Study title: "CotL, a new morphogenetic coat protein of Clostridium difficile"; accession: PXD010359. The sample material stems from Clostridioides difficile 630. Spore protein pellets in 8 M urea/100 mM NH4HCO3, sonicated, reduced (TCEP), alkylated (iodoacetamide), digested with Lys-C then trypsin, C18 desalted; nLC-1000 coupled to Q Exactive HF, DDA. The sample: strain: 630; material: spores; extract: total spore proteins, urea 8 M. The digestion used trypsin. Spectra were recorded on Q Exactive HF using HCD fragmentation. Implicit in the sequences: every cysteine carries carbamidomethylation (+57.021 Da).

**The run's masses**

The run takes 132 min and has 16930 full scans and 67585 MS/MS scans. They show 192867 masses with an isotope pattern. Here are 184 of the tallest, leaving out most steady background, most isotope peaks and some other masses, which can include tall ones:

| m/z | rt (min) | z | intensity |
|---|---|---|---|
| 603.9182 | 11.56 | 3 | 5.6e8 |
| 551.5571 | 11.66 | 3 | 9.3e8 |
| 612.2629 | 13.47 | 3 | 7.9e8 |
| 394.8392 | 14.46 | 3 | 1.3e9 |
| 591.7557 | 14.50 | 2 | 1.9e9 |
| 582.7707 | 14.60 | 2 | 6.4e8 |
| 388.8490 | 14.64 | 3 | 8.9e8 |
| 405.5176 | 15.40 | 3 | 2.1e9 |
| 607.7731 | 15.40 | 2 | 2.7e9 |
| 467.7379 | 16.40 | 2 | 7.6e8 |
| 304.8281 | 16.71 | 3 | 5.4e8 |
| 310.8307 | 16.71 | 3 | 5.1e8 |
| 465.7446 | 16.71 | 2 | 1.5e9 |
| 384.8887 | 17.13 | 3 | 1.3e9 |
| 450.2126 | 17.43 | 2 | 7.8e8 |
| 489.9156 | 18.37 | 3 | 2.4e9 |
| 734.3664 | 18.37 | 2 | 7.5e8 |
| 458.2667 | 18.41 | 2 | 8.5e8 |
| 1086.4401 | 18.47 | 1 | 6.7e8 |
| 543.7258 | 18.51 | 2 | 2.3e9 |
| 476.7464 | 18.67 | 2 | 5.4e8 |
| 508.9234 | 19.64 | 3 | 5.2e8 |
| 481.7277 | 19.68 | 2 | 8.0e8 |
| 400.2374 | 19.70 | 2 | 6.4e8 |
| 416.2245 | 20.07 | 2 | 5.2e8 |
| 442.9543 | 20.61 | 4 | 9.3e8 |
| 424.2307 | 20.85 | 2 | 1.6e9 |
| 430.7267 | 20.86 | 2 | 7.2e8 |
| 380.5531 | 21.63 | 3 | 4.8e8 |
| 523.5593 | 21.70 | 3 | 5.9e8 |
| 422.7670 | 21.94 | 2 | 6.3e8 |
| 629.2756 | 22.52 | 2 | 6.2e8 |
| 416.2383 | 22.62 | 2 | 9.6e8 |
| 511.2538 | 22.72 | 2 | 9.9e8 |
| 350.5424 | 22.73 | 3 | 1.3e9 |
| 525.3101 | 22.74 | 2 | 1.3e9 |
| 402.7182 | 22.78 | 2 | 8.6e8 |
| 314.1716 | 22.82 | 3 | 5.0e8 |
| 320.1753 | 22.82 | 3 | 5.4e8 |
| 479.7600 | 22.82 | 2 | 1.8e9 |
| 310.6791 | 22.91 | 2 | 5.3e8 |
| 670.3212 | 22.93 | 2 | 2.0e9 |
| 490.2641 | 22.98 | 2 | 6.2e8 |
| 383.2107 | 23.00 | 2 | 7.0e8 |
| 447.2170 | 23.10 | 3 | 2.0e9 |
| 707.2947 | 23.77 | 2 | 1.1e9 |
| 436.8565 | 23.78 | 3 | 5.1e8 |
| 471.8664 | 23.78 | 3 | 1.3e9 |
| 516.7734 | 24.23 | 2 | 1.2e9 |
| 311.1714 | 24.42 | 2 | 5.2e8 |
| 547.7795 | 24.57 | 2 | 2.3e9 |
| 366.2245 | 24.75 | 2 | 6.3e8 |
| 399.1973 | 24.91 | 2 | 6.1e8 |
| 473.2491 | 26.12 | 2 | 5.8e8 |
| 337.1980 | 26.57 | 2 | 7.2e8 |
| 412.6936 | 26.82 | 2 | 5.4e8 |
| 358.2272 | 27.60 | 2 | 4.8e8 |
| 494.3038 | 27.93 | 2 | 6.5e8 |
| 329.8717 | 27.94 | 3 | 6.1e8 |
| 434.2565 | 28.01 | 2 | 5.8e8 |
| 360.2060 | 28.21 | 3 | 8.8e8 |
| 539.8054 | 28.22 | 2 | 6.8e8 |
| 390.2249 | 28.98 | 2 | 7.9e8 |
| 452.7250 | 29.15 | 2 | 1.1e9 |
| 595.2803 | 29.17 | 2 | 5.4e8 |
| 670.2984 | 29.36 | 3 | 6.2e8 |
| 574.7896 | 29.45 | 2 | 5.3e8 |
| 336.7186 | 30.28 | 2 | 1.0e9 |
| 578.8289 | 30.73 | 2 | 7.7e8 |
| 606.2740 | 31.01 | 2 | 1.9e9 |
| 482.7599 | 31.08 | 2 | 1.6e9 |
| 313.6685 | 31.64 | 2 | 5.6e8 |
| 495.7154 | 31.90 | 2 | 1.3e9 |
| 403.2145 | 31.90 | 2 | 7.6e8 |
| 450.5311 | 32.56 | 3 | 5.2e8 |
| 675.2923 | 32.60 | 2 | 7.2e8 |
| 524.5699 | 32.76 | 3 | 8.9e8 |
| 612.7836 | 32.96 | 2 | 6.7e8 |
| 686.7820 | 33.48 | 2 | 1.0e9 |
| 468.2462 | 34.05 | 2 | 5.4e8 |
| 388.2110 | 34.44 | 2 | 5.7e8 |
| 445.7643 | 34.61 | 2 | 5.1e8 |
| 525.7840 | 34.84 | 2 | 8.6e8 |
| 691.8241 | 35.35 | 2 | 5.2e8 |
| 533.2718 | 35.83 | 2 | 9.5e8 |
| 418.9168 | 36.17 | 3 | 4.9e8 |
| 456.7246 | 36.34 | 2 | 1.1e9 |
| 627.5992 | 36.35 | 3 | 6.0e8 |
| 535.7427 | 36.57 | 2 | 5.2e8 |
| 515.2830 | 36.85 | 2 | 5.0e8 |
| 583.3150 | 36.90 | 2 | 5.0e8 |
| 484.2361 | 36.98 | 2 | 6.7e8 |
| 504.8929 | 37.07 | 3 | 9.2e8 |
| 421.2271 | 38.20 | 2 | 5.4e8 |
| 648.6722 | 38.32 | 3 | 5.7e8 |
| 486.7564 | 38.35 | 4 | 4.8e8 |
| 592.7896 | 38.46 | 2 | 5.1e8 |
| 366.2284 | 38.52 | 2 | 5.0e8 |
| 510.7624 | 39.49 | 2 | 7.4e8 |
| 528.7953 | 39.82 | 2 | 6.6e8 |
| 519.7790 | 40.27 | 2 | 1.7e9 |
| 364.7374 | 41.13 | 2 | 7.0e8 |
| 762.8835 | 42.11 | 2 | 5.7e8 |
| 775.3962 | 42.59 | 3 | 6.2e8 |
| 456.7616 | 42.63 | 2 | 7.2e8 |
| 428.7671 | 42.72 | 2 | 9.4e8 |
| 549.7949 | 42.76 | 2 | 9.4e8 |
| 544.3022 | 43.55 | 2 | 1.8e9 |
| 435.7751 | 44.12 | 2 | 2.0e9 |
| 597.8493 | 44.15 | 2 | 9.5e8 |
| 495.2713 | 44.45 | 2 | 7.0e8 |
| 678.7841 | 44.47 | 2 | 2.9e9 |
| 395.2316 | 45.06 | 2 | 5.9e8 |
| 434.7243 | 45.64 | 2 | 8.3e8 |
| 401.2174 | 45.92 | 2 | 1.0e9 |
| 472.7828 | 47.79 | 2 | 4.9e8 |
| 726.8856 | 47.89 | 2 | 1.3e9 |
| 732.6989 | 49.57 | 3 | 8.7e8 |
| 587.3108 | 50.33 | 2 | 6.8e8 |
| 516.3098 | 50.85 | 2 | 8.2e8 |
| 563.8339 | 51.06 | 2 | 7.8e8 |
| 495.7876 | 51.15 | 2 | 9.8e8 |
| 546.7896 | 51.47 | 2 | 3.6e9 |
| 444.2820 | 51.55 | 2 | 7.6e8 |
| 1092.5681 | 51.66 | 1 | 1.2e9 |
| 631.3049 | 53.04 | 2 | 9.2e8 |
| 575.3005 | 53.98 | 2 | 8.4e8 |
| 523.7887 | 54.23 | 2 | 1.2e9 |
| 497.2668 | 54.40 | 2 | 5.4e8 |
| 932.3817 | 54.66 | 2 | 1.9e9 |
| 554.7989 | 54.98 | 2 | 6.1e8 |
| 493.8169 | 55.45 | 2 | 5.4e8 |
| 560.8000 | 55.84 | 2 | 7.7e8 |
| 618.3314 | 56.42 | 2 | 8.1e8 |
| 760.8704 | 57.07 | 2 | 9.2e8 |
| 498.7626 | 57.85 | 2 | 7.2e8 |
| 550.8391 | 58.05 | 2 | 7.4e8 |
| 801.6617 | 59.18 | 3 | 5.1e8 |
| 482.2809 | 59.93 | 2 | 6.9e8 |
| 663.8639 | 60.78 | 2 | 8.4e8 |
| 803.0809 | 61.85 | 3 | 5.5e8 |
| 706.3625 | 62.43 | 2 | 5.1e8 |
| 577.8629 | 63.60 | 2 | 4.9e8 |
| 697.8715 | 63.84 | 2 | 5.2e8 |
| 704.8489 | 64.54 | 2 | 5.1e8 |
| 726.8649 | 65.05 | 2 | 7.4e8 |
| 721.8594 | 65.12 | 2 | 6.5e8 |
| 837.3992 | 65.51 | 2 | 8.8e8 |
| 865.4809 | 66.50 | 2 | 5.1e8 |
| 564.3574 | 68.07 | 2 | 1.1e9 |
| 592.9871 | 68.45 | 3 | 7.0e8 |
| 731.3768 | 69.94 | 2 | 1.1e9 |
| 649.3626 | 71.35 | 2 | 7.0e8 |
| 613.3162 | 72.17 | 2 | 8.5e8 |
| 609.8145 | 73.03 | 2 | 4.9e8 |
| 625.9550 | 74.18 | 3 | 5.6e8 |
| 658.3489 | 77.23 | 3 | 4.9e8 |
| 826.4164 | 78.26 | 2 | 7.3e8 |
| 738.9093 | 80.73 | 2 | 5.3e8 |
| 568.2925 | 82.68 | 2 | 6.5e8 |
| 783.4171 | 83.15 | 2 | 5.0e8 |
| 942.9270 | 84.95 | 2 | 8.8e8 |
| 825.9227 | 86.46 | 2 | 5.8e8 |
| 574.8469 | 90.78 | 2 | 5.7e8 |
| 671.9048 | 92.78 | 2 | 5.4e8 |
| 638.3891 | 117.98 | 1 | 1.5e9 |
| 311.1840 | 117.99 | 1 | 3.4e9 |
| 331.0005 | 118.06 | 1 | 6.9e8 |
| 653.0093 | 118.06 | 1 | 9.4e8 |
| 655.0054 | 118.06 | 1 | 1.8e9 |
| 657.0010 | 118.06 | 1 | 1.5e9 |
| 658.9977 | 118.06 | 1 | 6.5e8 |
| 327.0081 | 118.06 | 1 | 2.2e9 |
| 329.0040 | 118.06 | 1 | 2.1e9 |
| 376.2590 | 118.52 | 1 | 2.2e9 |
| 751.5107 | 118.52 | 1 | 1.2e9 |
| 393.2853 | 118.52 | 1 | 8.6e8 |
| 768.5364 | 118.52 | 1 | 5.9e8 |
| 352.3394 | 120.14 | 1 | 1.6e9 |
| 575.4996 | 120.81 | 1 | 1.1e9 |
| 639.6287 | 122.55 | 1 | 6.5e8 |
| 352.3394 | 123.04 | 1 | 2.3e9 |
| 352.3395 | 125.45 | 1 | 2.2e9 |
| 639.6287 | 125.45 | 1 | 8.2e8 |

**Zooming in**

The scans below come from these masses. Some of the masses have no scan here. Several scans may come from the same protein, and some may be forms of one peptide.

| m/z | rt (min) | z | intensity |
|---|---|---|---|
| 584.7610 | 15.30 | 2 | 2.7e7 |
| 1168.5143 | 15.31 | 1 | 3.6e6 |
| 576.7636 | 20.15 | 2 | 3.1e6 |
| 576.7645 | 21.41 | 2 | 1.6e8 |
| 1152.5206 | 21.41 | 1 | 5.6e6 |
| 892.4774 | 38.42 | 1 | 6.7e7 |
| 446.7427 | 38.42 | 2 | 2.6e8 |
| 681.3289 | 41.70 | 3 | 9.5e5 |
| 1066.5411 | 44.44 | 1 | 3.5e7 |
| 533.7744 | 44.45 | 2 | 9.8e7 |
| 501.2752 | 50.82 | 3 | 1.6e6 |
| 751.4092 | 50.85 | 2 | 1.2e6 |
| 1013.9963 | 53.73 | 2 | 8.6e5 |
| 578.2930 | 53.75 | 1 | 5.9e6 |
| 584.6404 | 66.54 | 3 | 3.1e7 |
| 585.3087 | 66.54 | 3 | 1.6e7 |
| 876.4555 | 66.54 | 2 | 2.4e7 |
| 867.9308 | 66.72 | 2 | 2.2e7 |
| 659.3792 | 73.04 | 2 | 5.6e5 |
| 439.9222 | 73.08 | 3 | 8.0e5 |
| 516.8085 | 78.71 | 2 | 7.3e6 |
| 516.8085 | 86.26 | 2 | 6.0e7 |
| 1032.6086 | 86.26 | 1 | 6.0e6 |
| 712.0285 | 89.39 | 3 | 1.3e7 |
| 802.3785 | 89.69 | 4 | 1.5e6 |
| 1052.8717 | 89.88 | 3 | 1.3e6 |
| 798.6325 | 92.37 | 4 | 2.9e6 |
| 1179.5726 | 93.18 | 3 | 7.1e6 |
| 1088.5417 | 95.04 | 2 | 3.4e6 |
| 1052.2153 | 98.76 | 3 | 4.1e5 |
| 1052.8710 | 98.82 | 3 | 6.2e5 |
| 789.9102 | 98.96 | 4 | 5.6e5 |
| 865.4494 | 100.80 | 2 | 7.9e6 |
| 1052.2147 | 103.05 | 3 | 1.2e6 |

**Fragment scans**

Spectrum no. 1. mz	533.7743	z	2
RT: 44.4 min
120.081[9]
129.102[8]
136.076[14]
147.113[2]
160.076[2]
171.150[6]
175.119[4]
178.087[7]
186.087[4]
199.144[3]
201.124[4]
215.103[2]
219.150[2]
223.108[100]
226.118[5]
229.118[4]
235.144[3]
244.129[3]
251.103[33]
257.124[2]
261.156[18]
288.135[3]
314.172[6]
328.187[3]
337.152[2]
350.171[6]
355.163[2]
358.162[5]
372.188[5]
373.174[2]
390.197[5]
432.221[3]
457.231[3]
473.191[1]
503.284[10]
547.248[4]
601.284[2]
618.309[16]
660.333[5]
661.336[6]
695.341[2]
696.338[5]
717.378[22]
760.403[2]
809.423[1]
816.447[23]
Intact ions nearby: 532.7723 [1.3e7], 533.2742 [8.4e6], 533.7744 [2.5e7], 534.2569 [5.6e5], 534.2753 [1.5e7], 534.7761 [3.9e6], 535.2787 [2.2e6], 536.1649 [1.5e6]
Peptide call: SYVVDLENK, 99%
Source protein: Spore coat protein CotB (cotB, Q18C29)
Peaks accounted for: 147.113 y1, 261.156 y2, 390.197 y3, 503.284 y4, 618.309 y5, 717.378 y6, 816.447 y7, 251.103 b2, 350.171 b3, 129.102 y1-H2O, 244.129 y2-NH3, 372.188 y3-H2O, 373.174 y3-NH3, 601.284 y5-NH3, 223.108 a2, 171.150 internal VV-CO, 199.144 internal VV, 201.124 internal DL-CO, 215.103 internal VD, 229.118 internal DL, 314.172 internal VVD, 328.187 internal VDL, 358.162 internal DLE, 457.231 internal VDLE, 136.076 Y immonium

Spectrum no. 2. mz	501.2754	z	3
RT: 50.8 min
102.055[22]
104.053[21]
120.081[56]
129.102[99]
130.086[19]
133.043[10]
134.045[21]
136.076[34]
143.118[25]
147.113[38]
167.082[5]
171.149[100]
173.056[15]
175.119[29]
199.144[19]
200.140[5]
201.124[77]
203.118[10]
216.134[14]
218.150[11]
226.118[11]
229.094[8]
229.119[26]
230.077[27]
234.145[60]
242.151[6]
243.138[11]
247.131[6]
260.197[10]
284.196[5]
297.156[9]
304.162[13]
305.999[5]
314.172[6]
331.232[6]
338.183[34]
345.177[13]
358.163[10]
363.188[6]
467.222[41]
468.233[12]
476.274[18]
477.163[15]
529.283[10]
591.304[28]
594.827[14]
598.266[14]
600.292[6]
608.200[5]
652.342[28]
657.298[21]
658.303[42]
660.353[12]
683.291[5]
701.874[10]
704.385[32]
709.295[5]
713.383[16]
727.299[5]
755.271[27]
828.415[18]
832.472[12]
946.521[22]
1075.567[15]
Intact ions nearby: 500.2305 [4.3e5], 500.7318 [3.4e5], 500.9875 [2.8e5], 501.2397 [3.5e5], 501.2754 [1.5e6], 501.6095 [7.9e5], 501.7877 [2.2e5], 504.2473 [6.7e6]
Peptide call: VVDLENKIDIESK, 99%
Source protein: Spore coat protein CotB (cotB, Q18C29)
Peaks accounted for: 147.113 y1, 234.145 y2, 363.188 y3, 476.274 y4, 591.304 y5, 704.385 y6, 832.472 y7, 946.521 y8, 1075.567 y9, 594.827 y10^2, 652.342 y11^2, 701.874 y12^2, 199.144 b2, 314.172 b3, 129.102 y1-H2O, 130.086 y1-NH3, 216.134 y2-H2O, 345.177 y3-H2O, 529.283 y9-H2O^2, 171.149 a2, 358.163 internal DLE, 102.055 E immonium

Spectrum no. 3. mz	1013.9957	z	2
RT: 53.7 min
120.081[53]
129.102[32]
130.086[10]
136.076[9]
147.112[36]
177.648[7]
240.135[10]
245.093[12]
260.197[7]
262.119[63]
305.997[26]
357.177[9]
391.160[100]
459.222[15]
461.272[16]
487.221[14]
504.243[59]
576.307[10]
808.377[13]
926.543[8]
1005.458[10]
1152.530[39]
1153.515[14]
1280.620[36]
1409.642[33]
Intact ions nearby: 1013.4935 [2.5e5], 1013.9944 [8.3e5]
Peptide call: FNELIEKTNEMTDSNIK with an M+1 precursor, 99%
Source protein: Spore coat protein CotB (cotB, Q18C29)
Peaks accounted for: 147.112 y1, 260.197 y2, 461.272 y4, 576.307 y5, 808.377 y7, 1152.530 y10, 1280.620 y11, 1409.642 y12, 262.119 b2, 391.160 b3, 504.243 b4, 129.102 y1-H2O, 130.086 y1-NH3, 245.093 b2-NH3, 487.221 b4-NH3, 357.177 internal NEL, 120.081 F immonium

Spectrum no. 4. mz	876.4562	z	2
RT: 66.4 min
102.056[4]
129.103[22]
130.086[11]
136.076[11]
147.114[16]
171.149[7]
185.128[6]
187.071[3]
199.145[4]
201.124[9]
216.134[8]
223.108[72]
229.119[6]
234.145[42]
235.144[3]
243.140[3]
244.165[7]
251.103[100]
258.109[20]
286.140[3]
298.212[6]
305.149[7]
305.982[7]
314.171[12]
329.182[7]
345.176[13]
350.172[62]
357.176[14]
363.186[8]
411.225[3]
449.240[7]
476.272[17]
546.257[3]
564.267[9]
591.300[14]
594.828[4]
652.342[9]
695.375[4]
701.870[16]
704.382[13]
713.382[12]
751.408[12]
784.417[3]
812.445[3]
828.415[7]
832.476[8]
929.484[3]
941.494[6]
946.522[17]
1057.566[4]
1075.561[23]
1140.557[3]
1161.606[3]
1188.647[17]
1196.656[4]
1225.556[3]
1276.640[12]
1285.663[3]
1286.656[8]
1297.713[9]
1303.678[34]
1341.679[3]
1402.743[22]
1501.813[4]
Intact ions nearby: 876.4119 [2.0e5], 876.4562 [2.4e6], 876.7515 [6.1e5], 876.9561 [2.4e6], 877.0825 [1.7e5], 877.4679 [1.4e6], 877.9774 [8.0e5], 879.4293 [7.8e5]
Against scan 2, this peptide measures about 250.09 Da heavier. Shared peaks include scan 2's y5, y6, y7, y8, y9, y10^2, y11^2 and y12^2. Shifted by that mass: that scan's b2 to 449.240 (b4 here), b3 to 564.267 (b5 here).
Peptide call: SYVVDLENKIDIESK, 99%
Source protein: Spore coat protein CotB (cotB, Q18C29)
Peaks accounted for: 147.114 y1, 234.145 y2, 363.186 y3, 476.272 y4, 591.300 y5, 704.382 y6, 832.476 y7, 946.522 y8, 1075.561 y9, 1188.647 y10, 594.828 y10^2, 1303.678 y11, 652.342 y11^2, 1402.743 y12, 701.870 y12^2, 1501.813 y13, 751.408 y13^2, 251.103 b2, 350.172 b3, 449.240 b4, 564.267 b5, 1161.606 b10, 1276.640 b11, 129.103 y1-H2O, 130.086 y1-NH3, 216.134 y2-H2O, 345.176 y3-H2O, 1285.663 y11-H2O, 1286.656 y11-NH3, 546.257 b5-H2O, 223.108 a2, 171.149 internal VV-CO, 199.145 internal VV, 201.124 internal DL-CO, 229.119 internal DL, 314.171 internal VVD, 357.176 internal LEN, 102.056 E immonium, 136.076 Y immonium

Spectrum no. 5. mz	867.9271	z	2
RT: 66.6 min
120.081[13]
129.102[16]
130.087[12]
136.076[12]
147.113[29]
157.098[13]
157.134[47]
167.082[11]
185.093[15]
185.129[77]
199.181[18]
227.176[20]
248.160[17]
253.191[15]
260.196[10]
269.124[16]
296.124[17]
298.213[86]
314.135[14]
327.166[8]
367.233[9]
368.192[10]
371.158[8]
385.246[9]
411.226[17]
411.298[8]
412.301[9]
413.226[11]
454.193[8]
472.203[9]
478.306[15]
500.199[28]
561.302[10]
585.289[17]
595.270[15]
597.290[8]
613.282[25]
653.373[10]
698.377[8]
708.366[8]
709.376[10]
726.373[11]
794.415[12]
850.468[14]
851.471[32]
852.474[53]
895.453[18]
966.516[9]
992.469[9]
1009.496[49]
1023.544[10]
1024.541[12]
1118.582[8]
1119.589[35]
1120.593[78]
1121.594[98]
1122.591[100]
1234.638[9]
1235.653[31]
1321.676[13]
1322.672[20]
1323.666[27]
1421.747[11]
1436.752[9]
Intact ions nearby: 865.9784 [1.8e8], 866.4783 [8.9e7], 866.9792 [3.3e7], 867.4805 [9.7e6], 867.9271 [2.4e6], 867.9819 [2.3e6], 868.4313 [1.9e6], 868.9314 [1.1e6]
Peptide call: PSEGELINTSNDFAIK, 75%; else PSEGELINTSNDFALK, 25%
The I/L forms fit the peaks equally well.
Source protein: Spore coat protein CotB (cotB, Q18C29)
Peaks accounted for (first sequence): 147.113 y1, 260.196 y2, 478.306 y4, 794.415 y7, 895.453 y8, 1009.496 y9, 1122.591 y10, 1235.653 y11, 1421.747 y13, 185.093 b2, 314.135 b3, 371.158 b4, 500.199 b5, 613.282 b6, 726.373 b7, 129.102 y1-H2O, 130.087 y1-NH3, 992.469 y9-NH3, 167.082 b2-H2O, 296.124 b3-H2O, 595.270 b6-H2O, 708.366 b7-H2O, 157.098 a2, 472.203 a5, 585.289 a6, 698.377 a7, 120.081 F immonium

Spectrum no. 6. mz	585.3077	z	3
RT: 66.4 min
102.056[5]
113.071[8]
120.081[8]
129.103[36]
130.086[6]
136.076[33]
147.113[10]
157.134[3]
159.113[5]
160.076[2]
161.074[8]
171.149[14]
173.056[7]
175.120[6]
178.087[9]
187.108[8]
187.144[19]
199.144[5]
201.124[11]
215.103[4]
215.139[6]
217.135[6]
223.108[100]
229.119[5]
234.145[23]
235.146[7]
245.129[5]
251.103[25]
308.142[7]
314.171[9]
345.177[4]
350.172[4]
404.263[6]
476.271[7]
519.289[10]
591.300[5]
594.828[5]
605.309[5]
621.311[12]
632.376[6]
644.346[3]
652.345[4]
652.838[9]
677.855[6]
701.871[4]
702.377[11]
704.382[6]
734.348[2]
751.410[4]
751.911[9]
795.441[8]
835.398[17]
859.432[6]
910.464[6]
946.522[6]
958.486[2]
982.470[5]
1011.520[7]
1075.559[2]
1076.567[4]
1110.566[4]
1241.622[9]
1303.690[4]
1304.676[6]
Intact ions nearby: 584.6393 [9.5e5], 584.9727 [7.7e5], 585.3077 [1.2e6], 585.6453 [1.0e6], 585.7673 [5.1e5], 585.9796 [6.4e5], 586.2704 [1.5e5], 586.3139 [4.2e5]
Peptide call: SYVVDLENKIDIESK with an M+2 precursor, 99%
Source protein: Spore coat protein CotB (cotB, Q18C29)
Peaks accounted for: 147.113 y1, 234.145 y2, 476.271 y4, 591.300 y5, 704.382 y6, 946.522 y8, 1075.559 y9, 594.828 y10^2, 652.345 y11^2, 701.871 y12^2, 751.410 y13^2, 251.103 b2, 350.172 b3, 129.103 y1-H2O, 130.086 y1-NH3, 345.177 y3-H2O, 223.108 a2, 171.149 internal VV-CO, 187.108 internal VD-CO, 199.144 internal VV, 201.124 internal DL-CO, 215.103 internal VD, 229.119 internal DL, 314.171 internal VVD, 102.056 E immonium, 136.076 Y immonium, 702.377 y12^2 isotope, 751.911 y13^2 isotope, 1076.567 y9 isotope

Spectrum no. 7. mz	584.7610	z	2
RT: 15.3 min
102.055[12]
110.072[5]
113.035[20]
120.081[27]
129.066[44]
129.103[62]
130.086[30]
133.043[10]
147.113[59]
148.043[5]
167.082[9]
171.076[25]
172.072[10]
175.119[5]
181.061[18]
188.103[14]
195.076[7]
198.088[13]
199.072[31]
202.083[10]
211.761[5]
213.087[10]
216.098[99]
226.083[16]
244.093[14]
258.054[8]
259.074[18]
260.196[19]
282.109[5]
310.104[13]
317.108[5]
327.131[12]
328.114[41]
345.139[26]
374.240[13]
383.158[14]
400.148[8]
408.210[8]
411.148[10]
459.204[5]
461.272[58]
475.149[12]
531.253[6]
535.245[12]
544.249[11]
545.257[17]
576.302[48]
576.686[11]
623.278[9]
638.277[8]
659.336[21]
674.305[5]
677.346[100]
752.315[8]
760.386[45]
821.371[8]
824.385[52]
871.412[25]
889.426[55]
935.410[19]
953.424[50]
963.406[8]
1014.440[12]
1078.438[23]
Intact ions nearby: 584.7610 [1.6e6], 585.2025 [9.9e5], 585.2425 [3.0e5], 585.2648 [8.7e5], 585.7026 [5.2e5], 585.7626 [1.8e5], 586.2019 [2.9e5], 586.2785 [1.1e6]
Peptide call: TNEM(+15.99)TDSNIK, 99%
Source protein: Spore coat protein CotB (cotB, Q18C29)
Peaks accounted for: 147.113 y1, 260.196 y2, 374.240 y3, 461.272 y4, 576.302 y5, 677.346 y6, 824.385 y7, 953.424 y8, 216.098 b2, 345.139 b3, 129.103 y1-H2O, 130.086 y1-NH3, 659.336 y6-H2O, 760.386 y7-CH4SO, 889.426 y8-CH4SO, 935.410 y8-H2O, 198.088 b2-H2O, 199.072 b2-NH3, 327.131 b3-H2O, 328.114 b3-NH3, 475.149 b4-NH3, 188.103 a2, 202.083 internal SN, 226.083 internal NE-H2O, 244.093 internal NE, 317.108 internal DSN, 102.055 E immonium

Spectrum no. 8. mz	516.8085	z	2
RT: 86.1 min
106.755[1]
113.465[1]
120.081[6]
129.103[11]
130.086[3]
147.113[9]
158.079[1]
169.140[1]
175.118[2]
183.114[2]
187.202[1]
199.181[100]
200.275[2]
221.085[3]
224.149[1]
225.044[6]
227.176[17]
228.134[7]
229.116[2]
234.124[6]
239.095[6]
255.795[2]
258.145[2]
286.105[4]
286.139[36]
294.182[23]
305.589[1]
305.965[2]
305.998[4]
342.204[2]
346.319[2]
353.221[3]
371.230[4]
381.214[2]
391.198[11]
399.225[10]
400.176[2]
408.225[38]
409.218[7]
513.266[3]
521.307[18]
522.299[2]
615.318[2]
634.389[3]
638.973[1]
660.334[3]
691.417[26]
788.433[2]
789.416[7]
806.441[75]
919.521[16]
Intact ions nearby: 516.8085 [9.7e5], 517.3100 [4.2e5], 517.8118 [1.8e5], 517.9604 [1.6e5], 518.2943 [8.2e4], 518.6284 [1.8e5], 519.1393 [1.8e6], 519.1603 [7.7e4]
Peptide call: LLDGLINFK, 99%
Source protein: Spore coat protein CotB (cotB, Q18C29)
Peaks accounted for: 147.113 y1, 294.182 y2, 408.225 y3, 521.307 y4, 634.389 y5, 691.417 y6, 806.441 y7, 919.521 y8, 227.176 b2, 342.204 b3, 399.225 b4, 129.103 y1-H2O, 130.086 y1-NH3, 391.198 y3-NH3, 788.433 y7-H2O, 789.416 y7-NH3, 381.214 b4-H2O, 199.181 a2, 371.230 a4, 228.134 internal IN, 229.116 internal LD, 286.139 internal LDG, 120.081 F immonium

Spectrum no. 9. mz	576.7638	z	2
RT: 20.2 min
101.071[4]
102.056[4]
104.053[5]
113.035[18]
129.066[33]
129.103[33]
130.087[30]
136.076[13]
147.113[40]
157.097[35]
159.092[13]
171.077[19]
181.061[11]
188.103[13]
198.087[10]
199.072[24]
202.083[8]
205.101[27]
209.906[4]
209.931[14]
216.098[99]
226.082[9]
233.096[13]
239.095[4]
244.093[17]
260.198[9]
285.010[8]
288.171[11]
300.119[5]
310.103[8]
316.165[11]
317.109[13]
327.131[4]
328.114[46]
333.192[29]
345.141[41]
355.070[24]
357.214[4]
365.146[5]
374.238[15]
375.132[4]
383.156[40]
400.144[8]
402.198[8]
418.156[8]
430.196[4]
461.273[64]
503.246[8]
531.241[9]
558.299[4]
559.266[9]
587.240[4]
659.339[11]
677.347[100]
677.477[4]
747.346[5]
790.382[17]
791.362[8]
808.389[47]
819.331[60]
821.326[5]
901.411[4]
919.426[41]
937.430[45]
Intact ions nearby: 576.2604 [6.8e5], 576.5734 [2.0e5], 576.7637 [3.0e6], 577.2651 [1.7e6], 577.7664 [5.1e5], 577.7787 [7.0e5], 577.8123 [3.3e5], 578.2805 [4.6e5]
Relative to scan 7, the neutral mass is about 15.99 Da lighter. The peaks in common include scan 7's b2, b3, y1, y2, y3, y4 and y6. Shifted by that mass: scan 7's y7 to 808.389, y8 to 937.430.
Peptide call: TNEMTDSNIK, 99%
Source protein: Spore coat protein CotB (cotB, Q18C29)
Peaks accounted for: 147.113 y1, 260.198 y2, 374.238 y3, 461.273 y4, 677.347 y6, 808.389 y7, 937.430 y8, 216.098 b2, 345.141 b3, 129.103 y1-H2O, 130.087 y1-NH3, 357.214 y3-NH3, 659.339 y6-H2O, 790.382 y7-H2O, 791.362 y7-NH3, 919.426 y8-H2O, 198.087 b2-H2O, 199.072 b2-NH3, 327.131 b3-H2O, 328.114 b3-NH3, 188.103 a2, 202.083 internal SN, 205.101 internal MT-CO, 226.082 internal NE-H2O, 233.096 internal MT, 244.093 internal NE, 317.109 internal DSN, 375.132 internal NEM, 418.156 internal TDSN, 430.196 internal DSNI, 102.056 E immonium, 104.053 M immonium

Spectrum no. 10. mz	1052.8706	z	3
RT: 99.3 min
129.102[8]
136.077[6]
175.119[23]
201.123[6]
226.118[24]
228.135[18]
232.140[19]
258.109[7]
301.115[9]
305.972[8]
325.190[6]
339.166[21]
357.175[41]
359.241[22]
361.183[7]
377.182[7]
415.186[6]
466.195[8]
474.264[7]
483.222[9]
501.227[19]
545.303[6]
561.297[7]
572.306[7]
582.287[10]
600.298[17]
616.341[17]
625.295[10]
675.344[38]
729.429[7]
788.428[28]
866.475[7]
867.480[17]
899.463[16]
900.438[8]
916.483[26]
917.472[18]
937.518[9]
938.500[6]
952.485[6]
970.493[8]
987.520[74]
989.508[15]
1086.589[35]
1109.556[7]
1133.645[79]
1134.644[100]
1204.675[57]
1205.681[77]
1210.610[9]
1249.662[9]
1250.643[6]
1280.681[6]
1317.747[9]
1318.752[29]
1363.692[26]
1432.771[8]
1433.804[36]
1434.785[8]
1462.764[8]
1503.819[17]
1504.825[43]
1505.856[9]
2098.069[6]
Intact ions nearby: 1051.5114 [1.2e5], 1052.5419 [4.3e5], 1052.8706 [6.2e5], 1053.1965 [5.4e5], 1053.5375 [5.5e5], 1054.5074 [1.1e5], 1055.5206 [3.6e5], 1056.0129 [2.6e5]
Peptide call: ELNLQSGVDPEVGQDLVNYVAQLNSDAIR, 90%
Source protein: Spore coat protein CotB (cotB, Q18C29) (or a close relative)
Peaks accounted for: 175.119 y1, 359.241 y3, 474.264 y4, 561.297 y5, 675.344 y6, 788.428 y7, 916.483 y8, 987.520 y9, 1086.589 y10, 1249.662 y11, 1363.692 y12, 1462.764 y13, 357.175 b3, 899.463 y8-NH3, 970.493 y9-NH3, 339.166 b3-H2O, 301.115 internal GQD, 377.182 internal VNY, 136.077 Y immonium

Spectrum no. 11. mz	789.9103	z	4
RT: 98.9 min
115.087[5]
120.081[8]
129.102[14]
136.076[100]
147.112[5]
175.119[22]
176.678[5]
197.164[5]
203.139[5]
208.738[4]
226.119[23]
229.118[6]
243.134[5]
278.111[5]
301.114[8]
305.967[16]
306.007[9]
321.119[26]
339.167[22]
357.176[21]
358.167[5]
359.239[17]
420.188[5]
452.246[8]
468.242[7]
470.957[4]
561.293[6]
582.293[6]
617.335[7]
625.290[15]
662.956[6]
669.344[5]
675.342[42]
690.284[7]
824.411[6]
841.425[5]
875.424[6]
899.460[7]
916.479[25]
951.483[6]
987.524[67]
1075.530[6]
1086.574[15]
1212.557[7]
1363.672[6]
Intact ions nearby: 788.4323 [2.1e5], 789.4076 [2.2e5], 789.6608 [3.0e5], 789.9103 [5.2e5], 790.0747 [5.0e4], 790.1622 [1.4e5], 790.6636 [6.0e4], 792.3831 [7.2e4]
Peptide call: ELNLQSGVNPQVGQDLVNYVAQLNSDAIR with an M+2 precursor, 85%
Source protein: Spore coat protein CotB (cotB, Q18C29)
Peaks accounted for: 175.119 y1, 359.239 y3, 561.293 y5, 675.342 y6, 916.479 y8, 987.524 y9, 1086.574 y10, 1363.672 y12, 243.134 b2, 357.176 b3, 841.425 b8, 899.460 y8-NH3, 339.167 b3-H2O, 452.246 b4-H2O, 824.411 b8-NH3, 226.119 internal PQ, 229.118 internal DL, 278.111 internal NY, 301.114 internal GQD, 625.290 internal PQVGQD, 136.076 Y immonium

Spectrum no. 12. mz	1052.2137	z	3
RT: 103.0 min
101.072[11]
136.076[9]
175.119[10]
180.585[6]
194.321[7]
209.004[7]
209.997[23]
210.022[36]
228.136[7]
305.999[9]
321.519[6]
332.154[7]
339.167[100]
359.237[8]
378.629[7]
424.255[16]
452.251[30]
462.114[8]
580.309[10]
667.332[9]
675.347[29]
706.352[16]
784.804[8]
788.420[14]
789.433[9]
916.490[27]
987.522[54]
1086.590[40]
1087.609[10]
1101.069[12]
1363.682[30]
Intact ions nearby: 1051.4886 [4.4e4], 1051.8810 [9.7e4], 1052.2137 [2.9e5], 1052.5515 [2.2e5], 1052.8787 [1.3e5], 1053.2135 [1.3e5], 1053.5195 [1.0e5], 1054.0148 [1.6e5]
Peptide call: ELNLQSGVNPQVGQDLVNYVAQLNSDAIR, 90%
Source protein: Spore coat protein CotB (cotB, Q18C29)
Peaks accounted for: 175.119 y1, 359.237 y3, 675.347 y6, 788.420 y7, 916.490 y8, 987.522 y9, 1086.590 y10, 1363.682 y12, 339.167 b3-H2O, 452.251 b4-H2O, 580.309 b5-H2O, 667.332 b6-H2O, 228.136 internal LN, 101.072 Q immonium, 136.076 Y immonium

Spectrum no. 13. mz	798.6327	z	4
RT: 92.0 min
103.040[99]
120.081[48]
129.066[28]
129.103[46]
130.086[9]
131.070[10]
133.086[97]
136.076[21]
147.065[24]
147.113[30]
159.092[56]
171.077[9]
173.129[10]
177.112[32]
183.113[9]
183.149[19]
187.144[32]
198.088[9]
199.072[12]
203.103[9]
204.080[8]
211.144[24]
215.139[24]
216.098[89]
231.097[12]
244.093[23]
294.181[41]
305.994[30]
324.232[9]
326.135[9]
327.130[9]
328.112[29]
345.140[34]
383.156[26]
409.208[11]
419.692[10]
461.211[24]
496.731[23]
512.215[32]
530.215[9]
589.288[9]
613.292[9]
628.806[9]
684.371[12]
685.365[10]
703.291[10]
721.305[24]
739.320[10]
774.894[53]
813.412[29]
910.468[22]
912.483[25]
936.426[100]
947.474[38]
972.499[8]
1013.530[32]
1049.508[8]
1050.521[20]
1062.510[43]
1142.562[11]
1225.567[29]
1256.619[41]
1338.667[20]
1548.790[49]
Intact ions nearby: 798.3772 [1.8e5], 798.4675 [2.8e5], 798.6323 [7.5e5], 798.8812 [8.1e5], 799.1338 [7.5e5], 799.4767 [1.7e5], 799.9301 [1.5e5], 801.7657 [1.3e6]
Peptide call: TNEMTDSNIKNITEETLNETVEFKDFK with an M+1 precursor, 85%
Source protein: Spore coat protein CotB (cotB, Q18C29)
Peaks accounted for: 147.113 y1, 294.181 y2, 409.208 y3, 684.371 y5, 813.412 y6, 912.483 y7, 1013.530 y8, 1142.562 y9, 1256.619 y10, 628.806 y10^2, 216.098 b2, 345.140 b3, 129.103 y1-H2O, 130.086 y1-NH3, 198.088 b2-H2O, 199.072 b2-NH3, 327.130 b3-H2O, 328.112 b3-NH3, 120.081 F immonium

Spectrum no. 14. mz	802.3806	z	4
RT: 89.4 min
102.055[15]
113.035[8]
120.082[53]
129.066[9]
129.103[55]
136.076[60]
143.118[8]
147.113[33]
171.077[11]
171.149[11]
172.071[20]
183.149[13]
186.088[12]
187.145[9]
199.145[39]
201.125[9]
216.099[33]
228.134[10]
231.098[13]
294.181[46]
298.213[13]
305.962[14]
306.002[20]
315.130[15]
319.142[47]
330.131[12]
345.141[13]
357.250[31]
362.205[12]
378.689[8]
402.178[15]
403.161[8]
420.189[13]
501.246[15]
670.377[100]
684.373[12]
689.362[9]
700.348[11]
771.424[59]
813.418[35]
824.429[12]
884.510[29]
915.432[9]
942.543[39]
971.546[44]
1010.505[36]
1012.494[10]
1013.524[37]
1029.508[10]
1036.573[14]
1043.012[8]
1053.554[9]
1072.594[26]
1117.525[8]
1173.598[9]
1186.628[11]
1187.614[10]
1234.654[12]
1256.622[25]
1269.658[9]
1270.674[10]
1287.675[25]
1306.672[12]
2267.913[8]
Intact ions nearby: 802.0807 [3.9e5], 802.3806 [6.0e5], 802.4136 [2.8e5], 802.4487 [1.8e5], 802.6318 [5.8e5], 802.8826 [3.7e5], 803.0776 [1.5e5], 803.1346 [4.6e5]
Against scan 7, the neutral mass is about 2037.99 Da heavier. Recurring here: that scan's b2, b3 and y1.
Peptide call: TNEM(+15.99)TDSNIKNITEETLNETVEFKDFK, 90%
Source protein: Spore coat protein CotB (cotB, Q18C29)
Peaks accounted for: 147.113 y1, 294.181 y2, 684.373 y5, 813.418 y6, 1013.524 y8, 1256.622 y10, 915.432 y15^2, 216.099 b2, 345.141 b3, 129.103 y1-H2O, 102.055 E immonium, 120.082 F immonium

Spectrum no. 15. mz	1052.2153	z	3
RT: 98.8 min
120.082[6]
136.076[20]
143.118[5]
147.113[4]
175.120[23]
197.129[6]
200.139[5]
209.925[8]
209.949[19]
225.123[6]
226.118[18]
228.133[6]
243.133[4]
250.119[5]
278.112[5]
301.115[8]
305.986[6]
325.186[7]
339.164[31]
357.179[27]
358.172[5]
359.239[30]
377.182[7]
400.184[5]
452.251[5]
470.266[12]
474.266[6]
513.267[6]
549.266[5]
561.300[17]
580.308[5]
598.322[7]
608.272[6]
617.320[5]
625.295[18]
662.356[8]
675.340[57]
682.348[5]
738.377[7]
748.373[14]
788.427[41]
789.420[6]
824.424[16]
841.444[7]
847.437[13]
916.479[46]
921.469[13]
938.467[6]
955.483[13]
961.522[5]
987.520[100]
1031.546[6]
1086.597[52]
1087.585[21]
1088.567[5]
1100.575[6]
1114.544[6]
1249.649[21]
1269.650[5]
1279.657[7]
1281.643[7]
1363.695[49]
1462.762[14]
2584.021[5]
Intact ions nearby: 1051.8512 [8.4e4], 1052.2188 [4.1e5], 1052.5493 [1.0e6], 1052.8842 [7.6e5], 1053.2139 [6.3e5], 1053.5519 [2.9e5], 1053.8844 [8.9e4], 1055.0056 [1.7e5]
The same precursor as scan 12, but 4 min earlier. Shared peaks include that scan's y1, y3, y6, y7, y8, y9, y10 and y12.
Peptide call: ELNLQSGVNPQVGQDLVNYVAQLNSDAIR, 90%
Source protein: Spore coat protein CotB (cotB, Q18C29)
Peaks accounted for: 175.120 y1, 359.239 y3, 474.266 y4, 561.300 y5, 675.340 y6, 788.427 y7, 916.479 y8, 987.520 y9, 1086.597 y10, 1249.649 y11, 1363.695 y12, 682.348 y12^2, 1462.762 y13, 938.467 y17^2, 1100.575 y20^2, 243.133 b2, 357.179 b3, 470.266 b4, 598.322 b5, 841.444 b8, 955.483 b9, 1279.657 b12, 225.123 b2-H2O, 339.164 b3-H2O, 452.251 b4-H2O, 580.308 b5-H2O, 824.424 b8-NH3, 200.139 internal LN-CO, 226.118 internal PQ, 228.133 internal LN, 250.119 internal NY-CO, 278.112 internal NY, 301.115 internal GQD, 325.186 internal PQV, 358.172 internal SGVN, 377.182 internal VNY, 400.184 internal VGQD, 625.295 internal PQVGQD, 136.076 Y immonium

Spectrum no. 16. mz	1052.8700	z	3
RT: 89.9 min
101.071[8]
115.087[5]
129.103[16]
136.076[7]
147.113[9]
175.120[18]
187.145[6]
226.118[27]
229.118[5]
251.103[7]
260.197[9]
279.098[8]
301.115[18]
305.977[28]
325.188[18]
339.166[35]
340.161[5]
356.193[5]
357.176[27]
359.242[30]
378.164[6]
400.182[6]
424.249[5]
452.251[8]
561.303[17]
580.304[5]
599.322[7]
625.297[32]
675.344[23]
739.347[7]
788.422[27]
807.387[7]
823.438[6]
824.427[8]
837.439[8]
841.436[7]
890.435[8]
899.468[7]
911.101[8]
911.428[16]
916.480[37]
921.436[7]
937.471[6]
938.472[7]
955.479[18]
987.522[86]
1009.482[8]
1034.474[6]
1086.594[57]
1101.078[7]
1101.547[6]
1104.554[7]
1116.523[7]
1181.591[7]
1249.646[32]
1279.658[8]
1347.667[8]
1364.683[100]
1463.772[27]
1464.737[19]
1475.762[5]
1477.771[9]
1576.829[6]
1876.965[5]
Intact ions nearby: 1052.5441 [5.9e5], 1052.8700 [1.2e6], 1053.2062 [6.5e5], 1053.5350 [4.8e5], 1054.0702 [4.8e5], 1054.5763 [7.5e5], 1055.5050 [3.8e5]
The same precursor as scan 10, but 9 min earlier. Shared peaks include that scan's y3, y5, y6, y7, y8, y9, y10 and y11.
Peptide call: ELNLQSGVDPEVGQDLVNYVAQLNSDAIR, 90%
Source protein: Spore coat protein CotB (cotB, Q18C29) (or a close relative)
Peaks accounted for: 175.120 y1, 359.242 y3, 561.303 y5, 675.344 y6, 788.422 y7, 916.480 y8, 987.522 y9, 1086.594 y10, 1249.646 y11, 938.472 y17^2, 1101.078 y20^2, 357.176 b3, 841.436 b8, 899.468 y8-NH3, 837.439 y15-NH3^2, 339.166 b3-H2O, 452.251 b4-H2O, 580.304 b5-H2O, 823.438 b8-H2O, 824.427 b8-NH3, 229.118 internal EV, 301.115 internal GQD, 356.193 internal NLQ, 400.182 internal VGQD, 101.071 Q immonium, 136.076 Y immonium

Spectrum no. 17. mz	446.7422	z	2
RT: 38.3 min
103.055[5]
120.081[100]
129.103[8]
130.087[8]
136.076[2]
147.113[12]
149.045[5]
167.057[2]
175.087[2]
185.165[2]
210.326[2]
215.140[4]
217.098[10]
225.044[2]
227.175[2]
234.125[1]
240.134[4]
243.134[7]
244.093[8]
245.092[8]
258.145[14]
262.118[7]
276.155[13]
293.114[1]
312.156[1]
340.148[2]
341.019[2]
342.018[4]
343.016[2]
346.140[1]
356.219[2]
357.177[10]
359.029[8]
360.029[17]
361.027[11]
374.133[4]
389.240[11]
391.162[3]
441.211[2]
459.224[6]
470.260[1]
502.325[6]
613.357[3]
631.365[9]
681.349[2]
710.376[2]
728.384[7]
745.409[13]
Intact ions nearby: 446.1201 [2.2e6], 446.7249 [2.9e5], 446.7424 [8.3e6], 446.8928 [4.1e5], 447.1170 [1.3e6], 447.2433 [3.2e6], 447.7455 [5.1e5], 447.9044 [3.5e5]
Peptide call: FNELIEK, 99%
Source protein: Spore coat protein CotB (cotB, Q18C29)
Peaks accounted for: 147.113 y1, 276.155 y2, 389.240 y3, 502.325 y4, 631.365 y5, 745.409 y6, 262.118 b2, 391.162 b3, 129.103 y1-H2O, 130.087 y1-NH3, 258.145 y2-H2O, 613.357 y5-H2O, 728.384 y6-NH3, 245.092 b2-NH3, 374.133 b3-NH3, 234.125 a2, 215.140 internal EL-CO, 227.175 internal LI, 243.134 internal EL, 244.093 internal NE, 356.219 internal ELI, 357.177 internal NEL, 470.260 internal NELI, 120.081 F immonium

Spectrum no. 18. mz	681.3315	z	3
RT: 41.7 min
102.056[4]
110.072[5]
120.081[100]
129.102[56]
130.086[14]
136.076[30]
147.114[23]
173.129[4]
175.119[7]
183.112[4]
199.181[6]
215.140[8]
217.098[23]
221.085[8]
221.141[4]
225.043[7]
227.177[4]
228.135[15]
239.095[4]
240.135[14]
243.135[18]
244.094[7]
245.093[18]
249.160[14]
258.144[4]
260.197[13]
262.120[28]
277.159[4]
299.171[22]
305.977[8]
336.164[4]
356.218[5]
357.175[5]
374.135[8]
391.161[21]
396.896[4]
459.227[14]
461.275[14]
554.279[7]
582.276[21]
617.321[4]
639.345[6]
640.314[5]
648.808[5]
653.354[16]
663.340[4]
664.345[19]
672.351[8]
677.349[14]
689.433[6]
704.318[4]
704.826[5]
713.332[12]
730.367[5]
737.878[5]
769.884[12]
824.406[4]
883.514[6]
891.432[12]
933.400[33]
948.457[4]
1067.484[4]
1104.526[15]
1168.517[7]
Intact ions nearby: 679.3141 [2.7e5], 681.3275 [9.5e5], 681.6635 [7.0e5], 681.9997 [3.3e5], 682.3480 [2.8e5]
Relative to scan 7, the neutral mass is about 873.47 Da heavier. The peaks in common include scan 7's y1, y2, y4 and y6.
Peptide call: FNELIEKTNEM(+15.99)TDSNIK, 99%
Source protein: Spore coat protein CotB (cotB, Q18C29)
Peaks accounted for: 147.114 y1, 260.197 y2, 461.275 y4, 677.349 y6, 1067.484 y9, 1168.517 y10, 648.808 y11^2, 713.332 y12^2, 769.884 y13^2, 262.120 b2, 391.161 b3, 617.321 b5, 129.102 y1-H2O, 130.086 y1-NH3, 1104.526 y10-CH4SO, 704.318 y12-H2O^2, 704.826 y12-NH3^2, 737.878 y13-CH4SO^2, 245.093 b2-NH3, 374.135 b3-NH3, 356.218 internal ELI, 357.175 internal NEL, 102.056 E immonium, 120.081 F immonium

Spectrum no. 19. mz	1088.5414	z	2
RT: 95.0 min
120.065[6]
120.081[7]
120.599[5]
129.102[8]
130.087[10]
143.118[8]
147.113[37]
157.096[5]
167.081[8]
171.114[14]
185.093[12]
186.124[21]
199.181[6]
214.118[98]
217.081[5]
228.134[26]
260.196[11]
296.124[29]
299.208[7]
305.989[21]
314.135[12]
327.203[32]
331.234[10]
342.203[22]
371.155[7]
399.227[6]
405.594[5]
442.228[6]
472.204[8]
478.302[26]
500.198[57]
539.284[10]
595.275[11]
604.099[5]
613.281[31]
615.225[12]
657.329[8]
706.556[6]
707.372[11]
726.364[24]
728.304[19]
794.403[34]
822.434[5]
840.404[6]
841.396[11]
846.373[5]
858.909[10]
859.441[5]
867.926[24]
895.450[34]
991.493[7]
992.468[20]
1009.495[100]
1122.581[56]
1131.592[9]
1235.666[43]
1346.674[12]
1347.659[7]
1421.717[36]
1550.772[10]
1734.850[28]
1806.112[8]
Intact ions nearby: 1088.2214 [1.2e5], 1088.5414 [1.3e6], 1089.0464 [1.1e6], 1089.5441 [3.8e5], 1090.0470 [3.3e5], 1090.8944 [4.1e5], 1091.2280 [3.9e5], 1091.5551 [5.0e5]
Peptide call: (+43.01)-GLLDPSEGELINTSNDFAIK, 60%; else (+43.01)-GLLDPSEGELINTSNDFALK, 20%
The I/L forms fit the peaks equally well.
Source protein: Spore coat protein CotB (cotB, Q18C29), if the peptide is right
Peaks accounted for (first sequence): 147.113 y1, 260.196 y2, 331.234 y3, 478.302 y4, 707.372 y6, 794.403 y7, 895.450 y8, 1009.495 y9, 1122.581 y10, 1235.666 y11, 1421.717 y13, 1550.772 y14, 1734.850 y16, 867.926 y16^2, 214.118 b2, 327.203 b3, 442.228 b4, 539.284 b5, 129.102 y1-H2O, 130.087 y1-NH3, 991.493 y9-H2O, 992.468 y9-NH3, 186.124 a2, 299.208 a3, 157.096 internal PS-CO, 167.081 internal PS-H2O, 185.093 internal PS, 217.081 internal SE, 228.134 internal IN, 296.124 internal PSE-H2O, 314.135 internal PSE, 342.203 internal LLD, 371.155 internal PSEG, 500.198 internal PSEGE, 613.281 internal PSEGEL, 120.081 F immonium

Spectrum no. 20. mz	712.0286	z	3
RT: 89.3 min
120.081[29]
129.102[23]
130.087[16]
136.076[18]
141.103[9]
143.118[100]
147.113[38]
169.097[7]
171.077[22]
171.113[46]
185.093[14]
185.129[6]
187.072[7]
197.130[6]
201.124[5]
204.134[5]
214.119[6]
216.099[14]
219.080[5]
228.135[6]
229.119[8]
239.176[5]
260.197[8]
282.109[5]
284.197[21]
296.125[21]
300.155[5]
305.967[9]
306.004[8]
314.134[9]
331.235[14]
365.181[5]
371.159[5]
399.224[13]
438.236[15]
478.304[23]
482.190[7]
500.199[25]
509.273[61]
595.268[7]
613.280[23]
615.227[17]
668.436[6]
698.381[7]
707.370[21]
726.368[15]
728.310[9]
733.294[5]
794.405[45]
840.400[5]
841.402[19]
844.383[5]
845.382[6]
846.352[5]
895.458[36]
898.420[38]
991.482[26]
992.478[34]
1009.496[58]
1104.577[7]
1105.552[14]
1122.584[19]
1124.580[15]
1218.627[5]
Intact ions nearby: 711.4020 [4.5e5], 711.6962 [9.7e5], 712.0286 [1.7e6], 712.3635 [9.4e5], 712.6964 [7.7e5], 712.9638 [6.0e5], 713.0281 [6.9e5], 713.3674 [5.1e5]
Peptide call: GLLDPSEGELINTSNDFAIK with an M+1 precursor, 75%; else GLLDPSEGELINTSNDFALK with an M+1 precursor, 25%
The I/L forms fit the peaks equally well.
Source protein: Spore coat protein CotB (cotB, Q18C29)
Peaks accounted for (first sequence): 147.113 y1, 260.197 y2, 331.235 y3, 478.304 y4, 707.370 y6, 794.405 y7, 895.458 y8, 1009.496 y9, 1122.584 y10, 171.113 b2, 284.197 b3, 399.224 b4, 898.420 b9, 1124.580 b11, 129.102 y1-H2O, 130.087 y1-NH3, 991.482 y9-H2O, 992.478 y9-NH3, 1104.577 y10-H2O, 1105.552 y10-NH3, 1218.627 y11-NH3, 143.118 a2, 185.093 internal PS, 185.129 internal AI, 187.072 internal EG, 201.124 internal LD-CO, 216.099 internal NT, 228.135 internal IN, 229.119 internal LD, 296.125 internal PSE-H2O, 300.155 internal GEL, 314.134 internal PSE, 371.159 internal PSEG, 500.199 internal PSEGE, 613.280 internal PSEGEL, 120.081 F immonium

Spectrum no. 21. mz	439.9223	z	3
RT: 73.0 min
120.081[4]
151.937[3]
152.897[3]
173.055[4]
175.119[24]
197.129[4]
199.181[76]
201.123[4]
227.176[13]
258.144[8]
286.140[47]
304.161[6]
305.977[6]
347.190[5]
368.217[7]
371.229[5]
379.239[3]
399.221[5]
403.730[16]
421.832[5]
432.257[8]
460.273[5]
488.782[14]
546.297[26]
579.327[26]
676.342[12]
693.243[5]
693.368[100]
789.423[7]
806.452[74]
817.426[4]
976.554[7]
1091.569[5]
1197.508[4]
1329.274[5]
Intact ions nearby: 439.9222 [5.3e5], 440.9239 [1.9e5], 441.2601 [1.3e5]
Against scan 8, the neutral mass is about 285.14 Da heavier. The peaks in common include that scan's b2 and b4. Moved by the same mass: that scan's y1 to 432.257 (y3 here), y2 to 579.327 (y4 here), y3 to 693.368 (y5 here), y4 to 806.452 (y6 here), y6 to 976.554 (y8 here).
Peptide call: LLDGLINFKER, 99%
Source protein: Spore coat protein CotB (cotB, Q18C29)
Peaks accounted for: 175.119 y1, 304.161 y2, 432.257 y3, 579.327 y4, 693.368 y5, 347.190 y5^2, 806.452 y6, 403.730 y6^2, 460.273 y7^2, 976.554 y8, 488.782 y8^2, 546.297 y9^2, 227.176 b2, 399.221 b4, 676.342 y5-NH3, 789.423 y6-NH3, 199.181 a2, 371.229 a4, 173.055 internal DG, 258.144 internal KE, 286.140 internal LDG, 120.081 F immonium

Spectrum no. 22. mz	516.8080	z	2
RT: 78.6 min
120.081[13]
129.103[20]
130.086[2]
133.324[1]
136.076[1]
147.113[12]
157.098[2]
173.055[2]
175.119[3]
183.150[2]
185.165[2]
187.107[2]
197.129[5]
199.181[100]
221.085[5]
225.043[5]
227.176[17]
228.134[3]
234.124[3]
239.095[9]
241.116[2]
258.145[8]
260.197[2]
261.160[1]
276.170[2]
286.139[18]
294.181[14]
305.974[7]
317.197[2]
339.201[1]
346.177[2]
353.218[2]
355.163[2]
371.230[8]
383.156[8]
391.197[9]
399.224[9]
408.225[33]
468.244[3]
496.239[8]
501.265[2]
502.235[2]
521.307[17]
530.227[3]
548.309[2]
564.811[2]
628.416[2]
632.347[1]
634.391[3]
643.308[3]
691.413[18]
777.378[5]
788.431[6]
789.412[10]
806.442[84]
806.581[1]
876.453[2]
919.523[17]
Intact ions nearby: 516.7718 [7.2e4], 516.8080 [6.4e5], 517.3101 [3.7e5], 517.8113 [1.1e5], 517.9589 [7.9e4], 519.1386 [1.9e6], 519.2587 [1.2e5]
The same precursor as scan 8, but 8 min earlier. Shared peaks include scan 8's y1, y2, y3, y4, y5, y6, y7 and y8.
Peptide call: LLDGLINFK, 99%
Source protein: Spore coat protein CotB (cotB, Q18C29)
Peaks accounted for: 147.113 y1, 294.181 y2, 408.225 y3, 521.307 y4, 261.160 y4^2, 634.391 y5, 691.413 y6, 806.442 y7, 919.523 y8, 227.176 b2, 399.224 b4, 129.103 y1-H2O, 130.086 y1-NH3, 276.170 y2-H2O, 391.197 y3-NH3, 788.431 y7-H2O, 789.412 y7-NH3, 199.181 a2, 371.230 a4, 173.055 internal DG, 228.134 internal IN, 286.139 internal LDG, 120.081 F immonium

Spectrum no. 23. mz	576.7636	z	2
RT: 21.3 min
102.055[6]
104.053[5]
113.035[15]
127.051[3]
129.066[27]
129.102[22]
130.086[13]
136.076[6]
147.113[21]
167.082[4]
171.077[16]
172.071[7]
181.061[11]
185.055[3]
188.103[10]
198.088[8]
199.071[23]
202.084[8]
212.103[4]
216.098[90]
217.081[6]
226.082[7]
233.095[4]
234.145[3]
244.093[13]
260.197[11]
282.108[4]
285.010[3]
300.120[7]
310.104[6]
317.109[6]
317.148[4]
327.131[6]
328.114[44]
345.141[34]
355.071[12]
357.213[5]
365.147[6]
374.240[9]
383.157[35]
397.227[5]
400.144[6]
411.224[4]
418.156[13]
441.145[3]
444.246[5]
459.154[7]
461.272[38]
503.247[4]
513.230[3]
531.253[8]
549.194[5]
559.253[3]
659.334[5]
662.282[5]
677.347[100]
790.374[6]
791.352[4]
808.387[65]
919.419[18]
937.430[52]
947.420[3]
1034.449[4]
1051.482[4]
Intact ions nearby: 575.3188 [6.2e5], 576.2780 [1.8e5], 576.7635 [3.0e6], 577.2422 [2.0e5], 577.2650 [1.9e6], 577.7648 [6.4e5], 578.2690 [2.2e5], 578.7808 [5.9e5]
Same precursor as scan 9. Shared peaks include that scan's b3, y1, y2, y3, y4, y6, y7 and y8.
Peptide call: TNEMTDSNIK, 99%
Source protein: Spore coat protein CotB (cotB, Q18C29)
Peaks accounted for: 147.113 y1, 260.197 y2, 374.240 y3, 461.272 y4, 677.347 y6, 808.387 y7, 937.430 y8, 1051.482 y9, 216.098 b2, 345.141 b3, 129.102 y1-H2O, 130.086 y1-NH3, 357.213 y3-NH3, 444.246 y4-NH3, 659.334 y6-H2O, 790.374 y7-H2O, 919.419 y8-H2O, 1034.449 y9-NH3, 198.088 b2-H2O, 199.071 b2-NH3, 327.131 b3-H2O, 328.114 b3-NH3, 459.154 b4-NH3, 188.103 a2, 317.148 a3, 202.084 internal SN, 217.081 internal TD, 226.082 internal NE-H2O, 233.095 internal MT, 244.093 internal NE, 317.109 internal DSN, 418.156 internal TDSN, 102.055 E immonium, 104.053 M immonium

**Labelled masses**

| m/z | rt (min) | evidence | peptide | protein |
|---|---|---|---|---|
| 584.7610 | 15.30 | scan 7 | TNEM(+15.99)TDSNIK | cotB |
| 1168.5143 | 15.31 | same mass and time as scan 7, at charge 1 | TNEM(+15.99)TDSNIK | cotB |
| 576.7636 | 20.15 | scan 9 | TNEMTDSNIK | cotB |
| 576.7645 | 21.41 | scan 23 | TNEMTDSNIK | cotB |
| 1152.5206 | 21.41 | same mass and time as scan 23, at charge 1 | TNEMTDSNIK | cotB |
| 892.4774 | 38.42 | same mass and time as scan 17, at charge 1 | FNELIEK | cotB |
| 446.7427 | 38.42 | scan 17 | FNELIEK | cotB |
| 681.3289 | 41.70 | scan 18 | FNELIEKTNEM(+15.99)TDSNIK | cotB |
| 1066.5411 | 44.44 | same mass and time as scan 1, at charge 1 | SYVVDLENK | cotB |
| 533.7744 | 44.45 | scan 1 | SYVVDLENK | cotB |
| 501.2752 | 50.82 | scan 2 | VVDLENKIDIESK | cotB |
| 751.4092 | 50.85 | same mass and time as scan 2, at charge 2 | VVDLENKIDIESK | cotB |
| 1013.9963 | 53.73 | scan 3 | FNELIEKTNEMTDSNIK with an M+1 precursor | cotB |
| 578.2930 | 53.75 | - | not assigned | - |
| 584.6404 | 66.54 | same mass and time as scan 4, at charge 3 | SYVVDLENKIDIESK | cotB |
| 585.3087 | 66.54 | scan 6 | SYVVDLENKIDIESK with an M+2 precursor | cotB |
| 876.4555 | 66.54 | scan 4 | SYVVDLENKIDIESK | cotB |
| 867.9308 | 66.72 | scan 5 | PSEGELINTSNDFAIK (I or L uncertain) | cotB |
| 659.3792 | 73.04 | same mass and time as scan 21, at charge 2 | LLDGLINFKER | cotB |
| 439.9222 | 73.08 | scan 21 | LLDGLINFKER | cotB |
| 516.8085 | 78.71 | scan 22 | LLDGLINFK | cotB |
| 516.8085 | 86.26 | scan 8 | LLDGLINFK | cotB |
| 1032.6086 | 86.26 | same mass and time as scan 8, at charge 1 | LLDGLINFK | cotB |
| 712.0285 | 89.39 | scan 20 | GLLDPSEGELINTSNDFAIK with an M+1 precursor (I or L uncertain) | cotB |
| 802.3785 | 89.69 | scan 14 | TNEM(+15.99)TDSNIKNITEETLNETVEFKDFK | cotB |
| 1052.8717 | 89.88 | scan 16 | ELNLQSGVDPEVGQDLVNYVAQLNSDAIR | cotB (or a close relative) |
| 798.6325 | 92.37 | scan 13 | TNEMTDSNIKNITEETLNETVEFKDFK with an M+1 precursor | cotB |
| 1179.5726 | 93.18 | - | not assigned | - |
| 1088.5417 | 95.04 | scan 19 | (+43.01)-GLLDPSEGELINTSNDFAIK (uncertain) | cotB, if the peptide is right |
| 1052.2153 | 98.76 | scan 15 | ELNLQSGVNPQVGQDLVNYVAQLNSDAIR | cotB |
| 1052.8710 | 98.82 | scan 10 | ELNLQSGVDPEVGQDLVNYVAQLNSDAIR | cotB (or a close relative) |
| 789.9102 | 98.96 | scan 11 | ELNLQSGVNPQVGQDLVNYVAQLNSDAIR with an M+2 precursor | cotB |
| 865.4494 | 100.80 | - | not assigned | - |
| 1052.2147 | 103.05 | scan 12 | ELNLQSGVNPQVGQDLVNYVAQLNSDAIR | cotB |

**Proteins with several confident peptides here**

- Scans 1, 2, 3, 4, 5, 6, 7, 8, 9, 10, 11, 12, 13, 14, 15, 16, 17, 18, 20, 21, 22 and 23: 13 peptides of Spore coat protein CotB (cotB, Q18C29). These scans cover residues 104-143, 174-188 and 210-263 of its 304 residues. 1 of the peptides could also come from a close relative. Scan 19 may belong here too.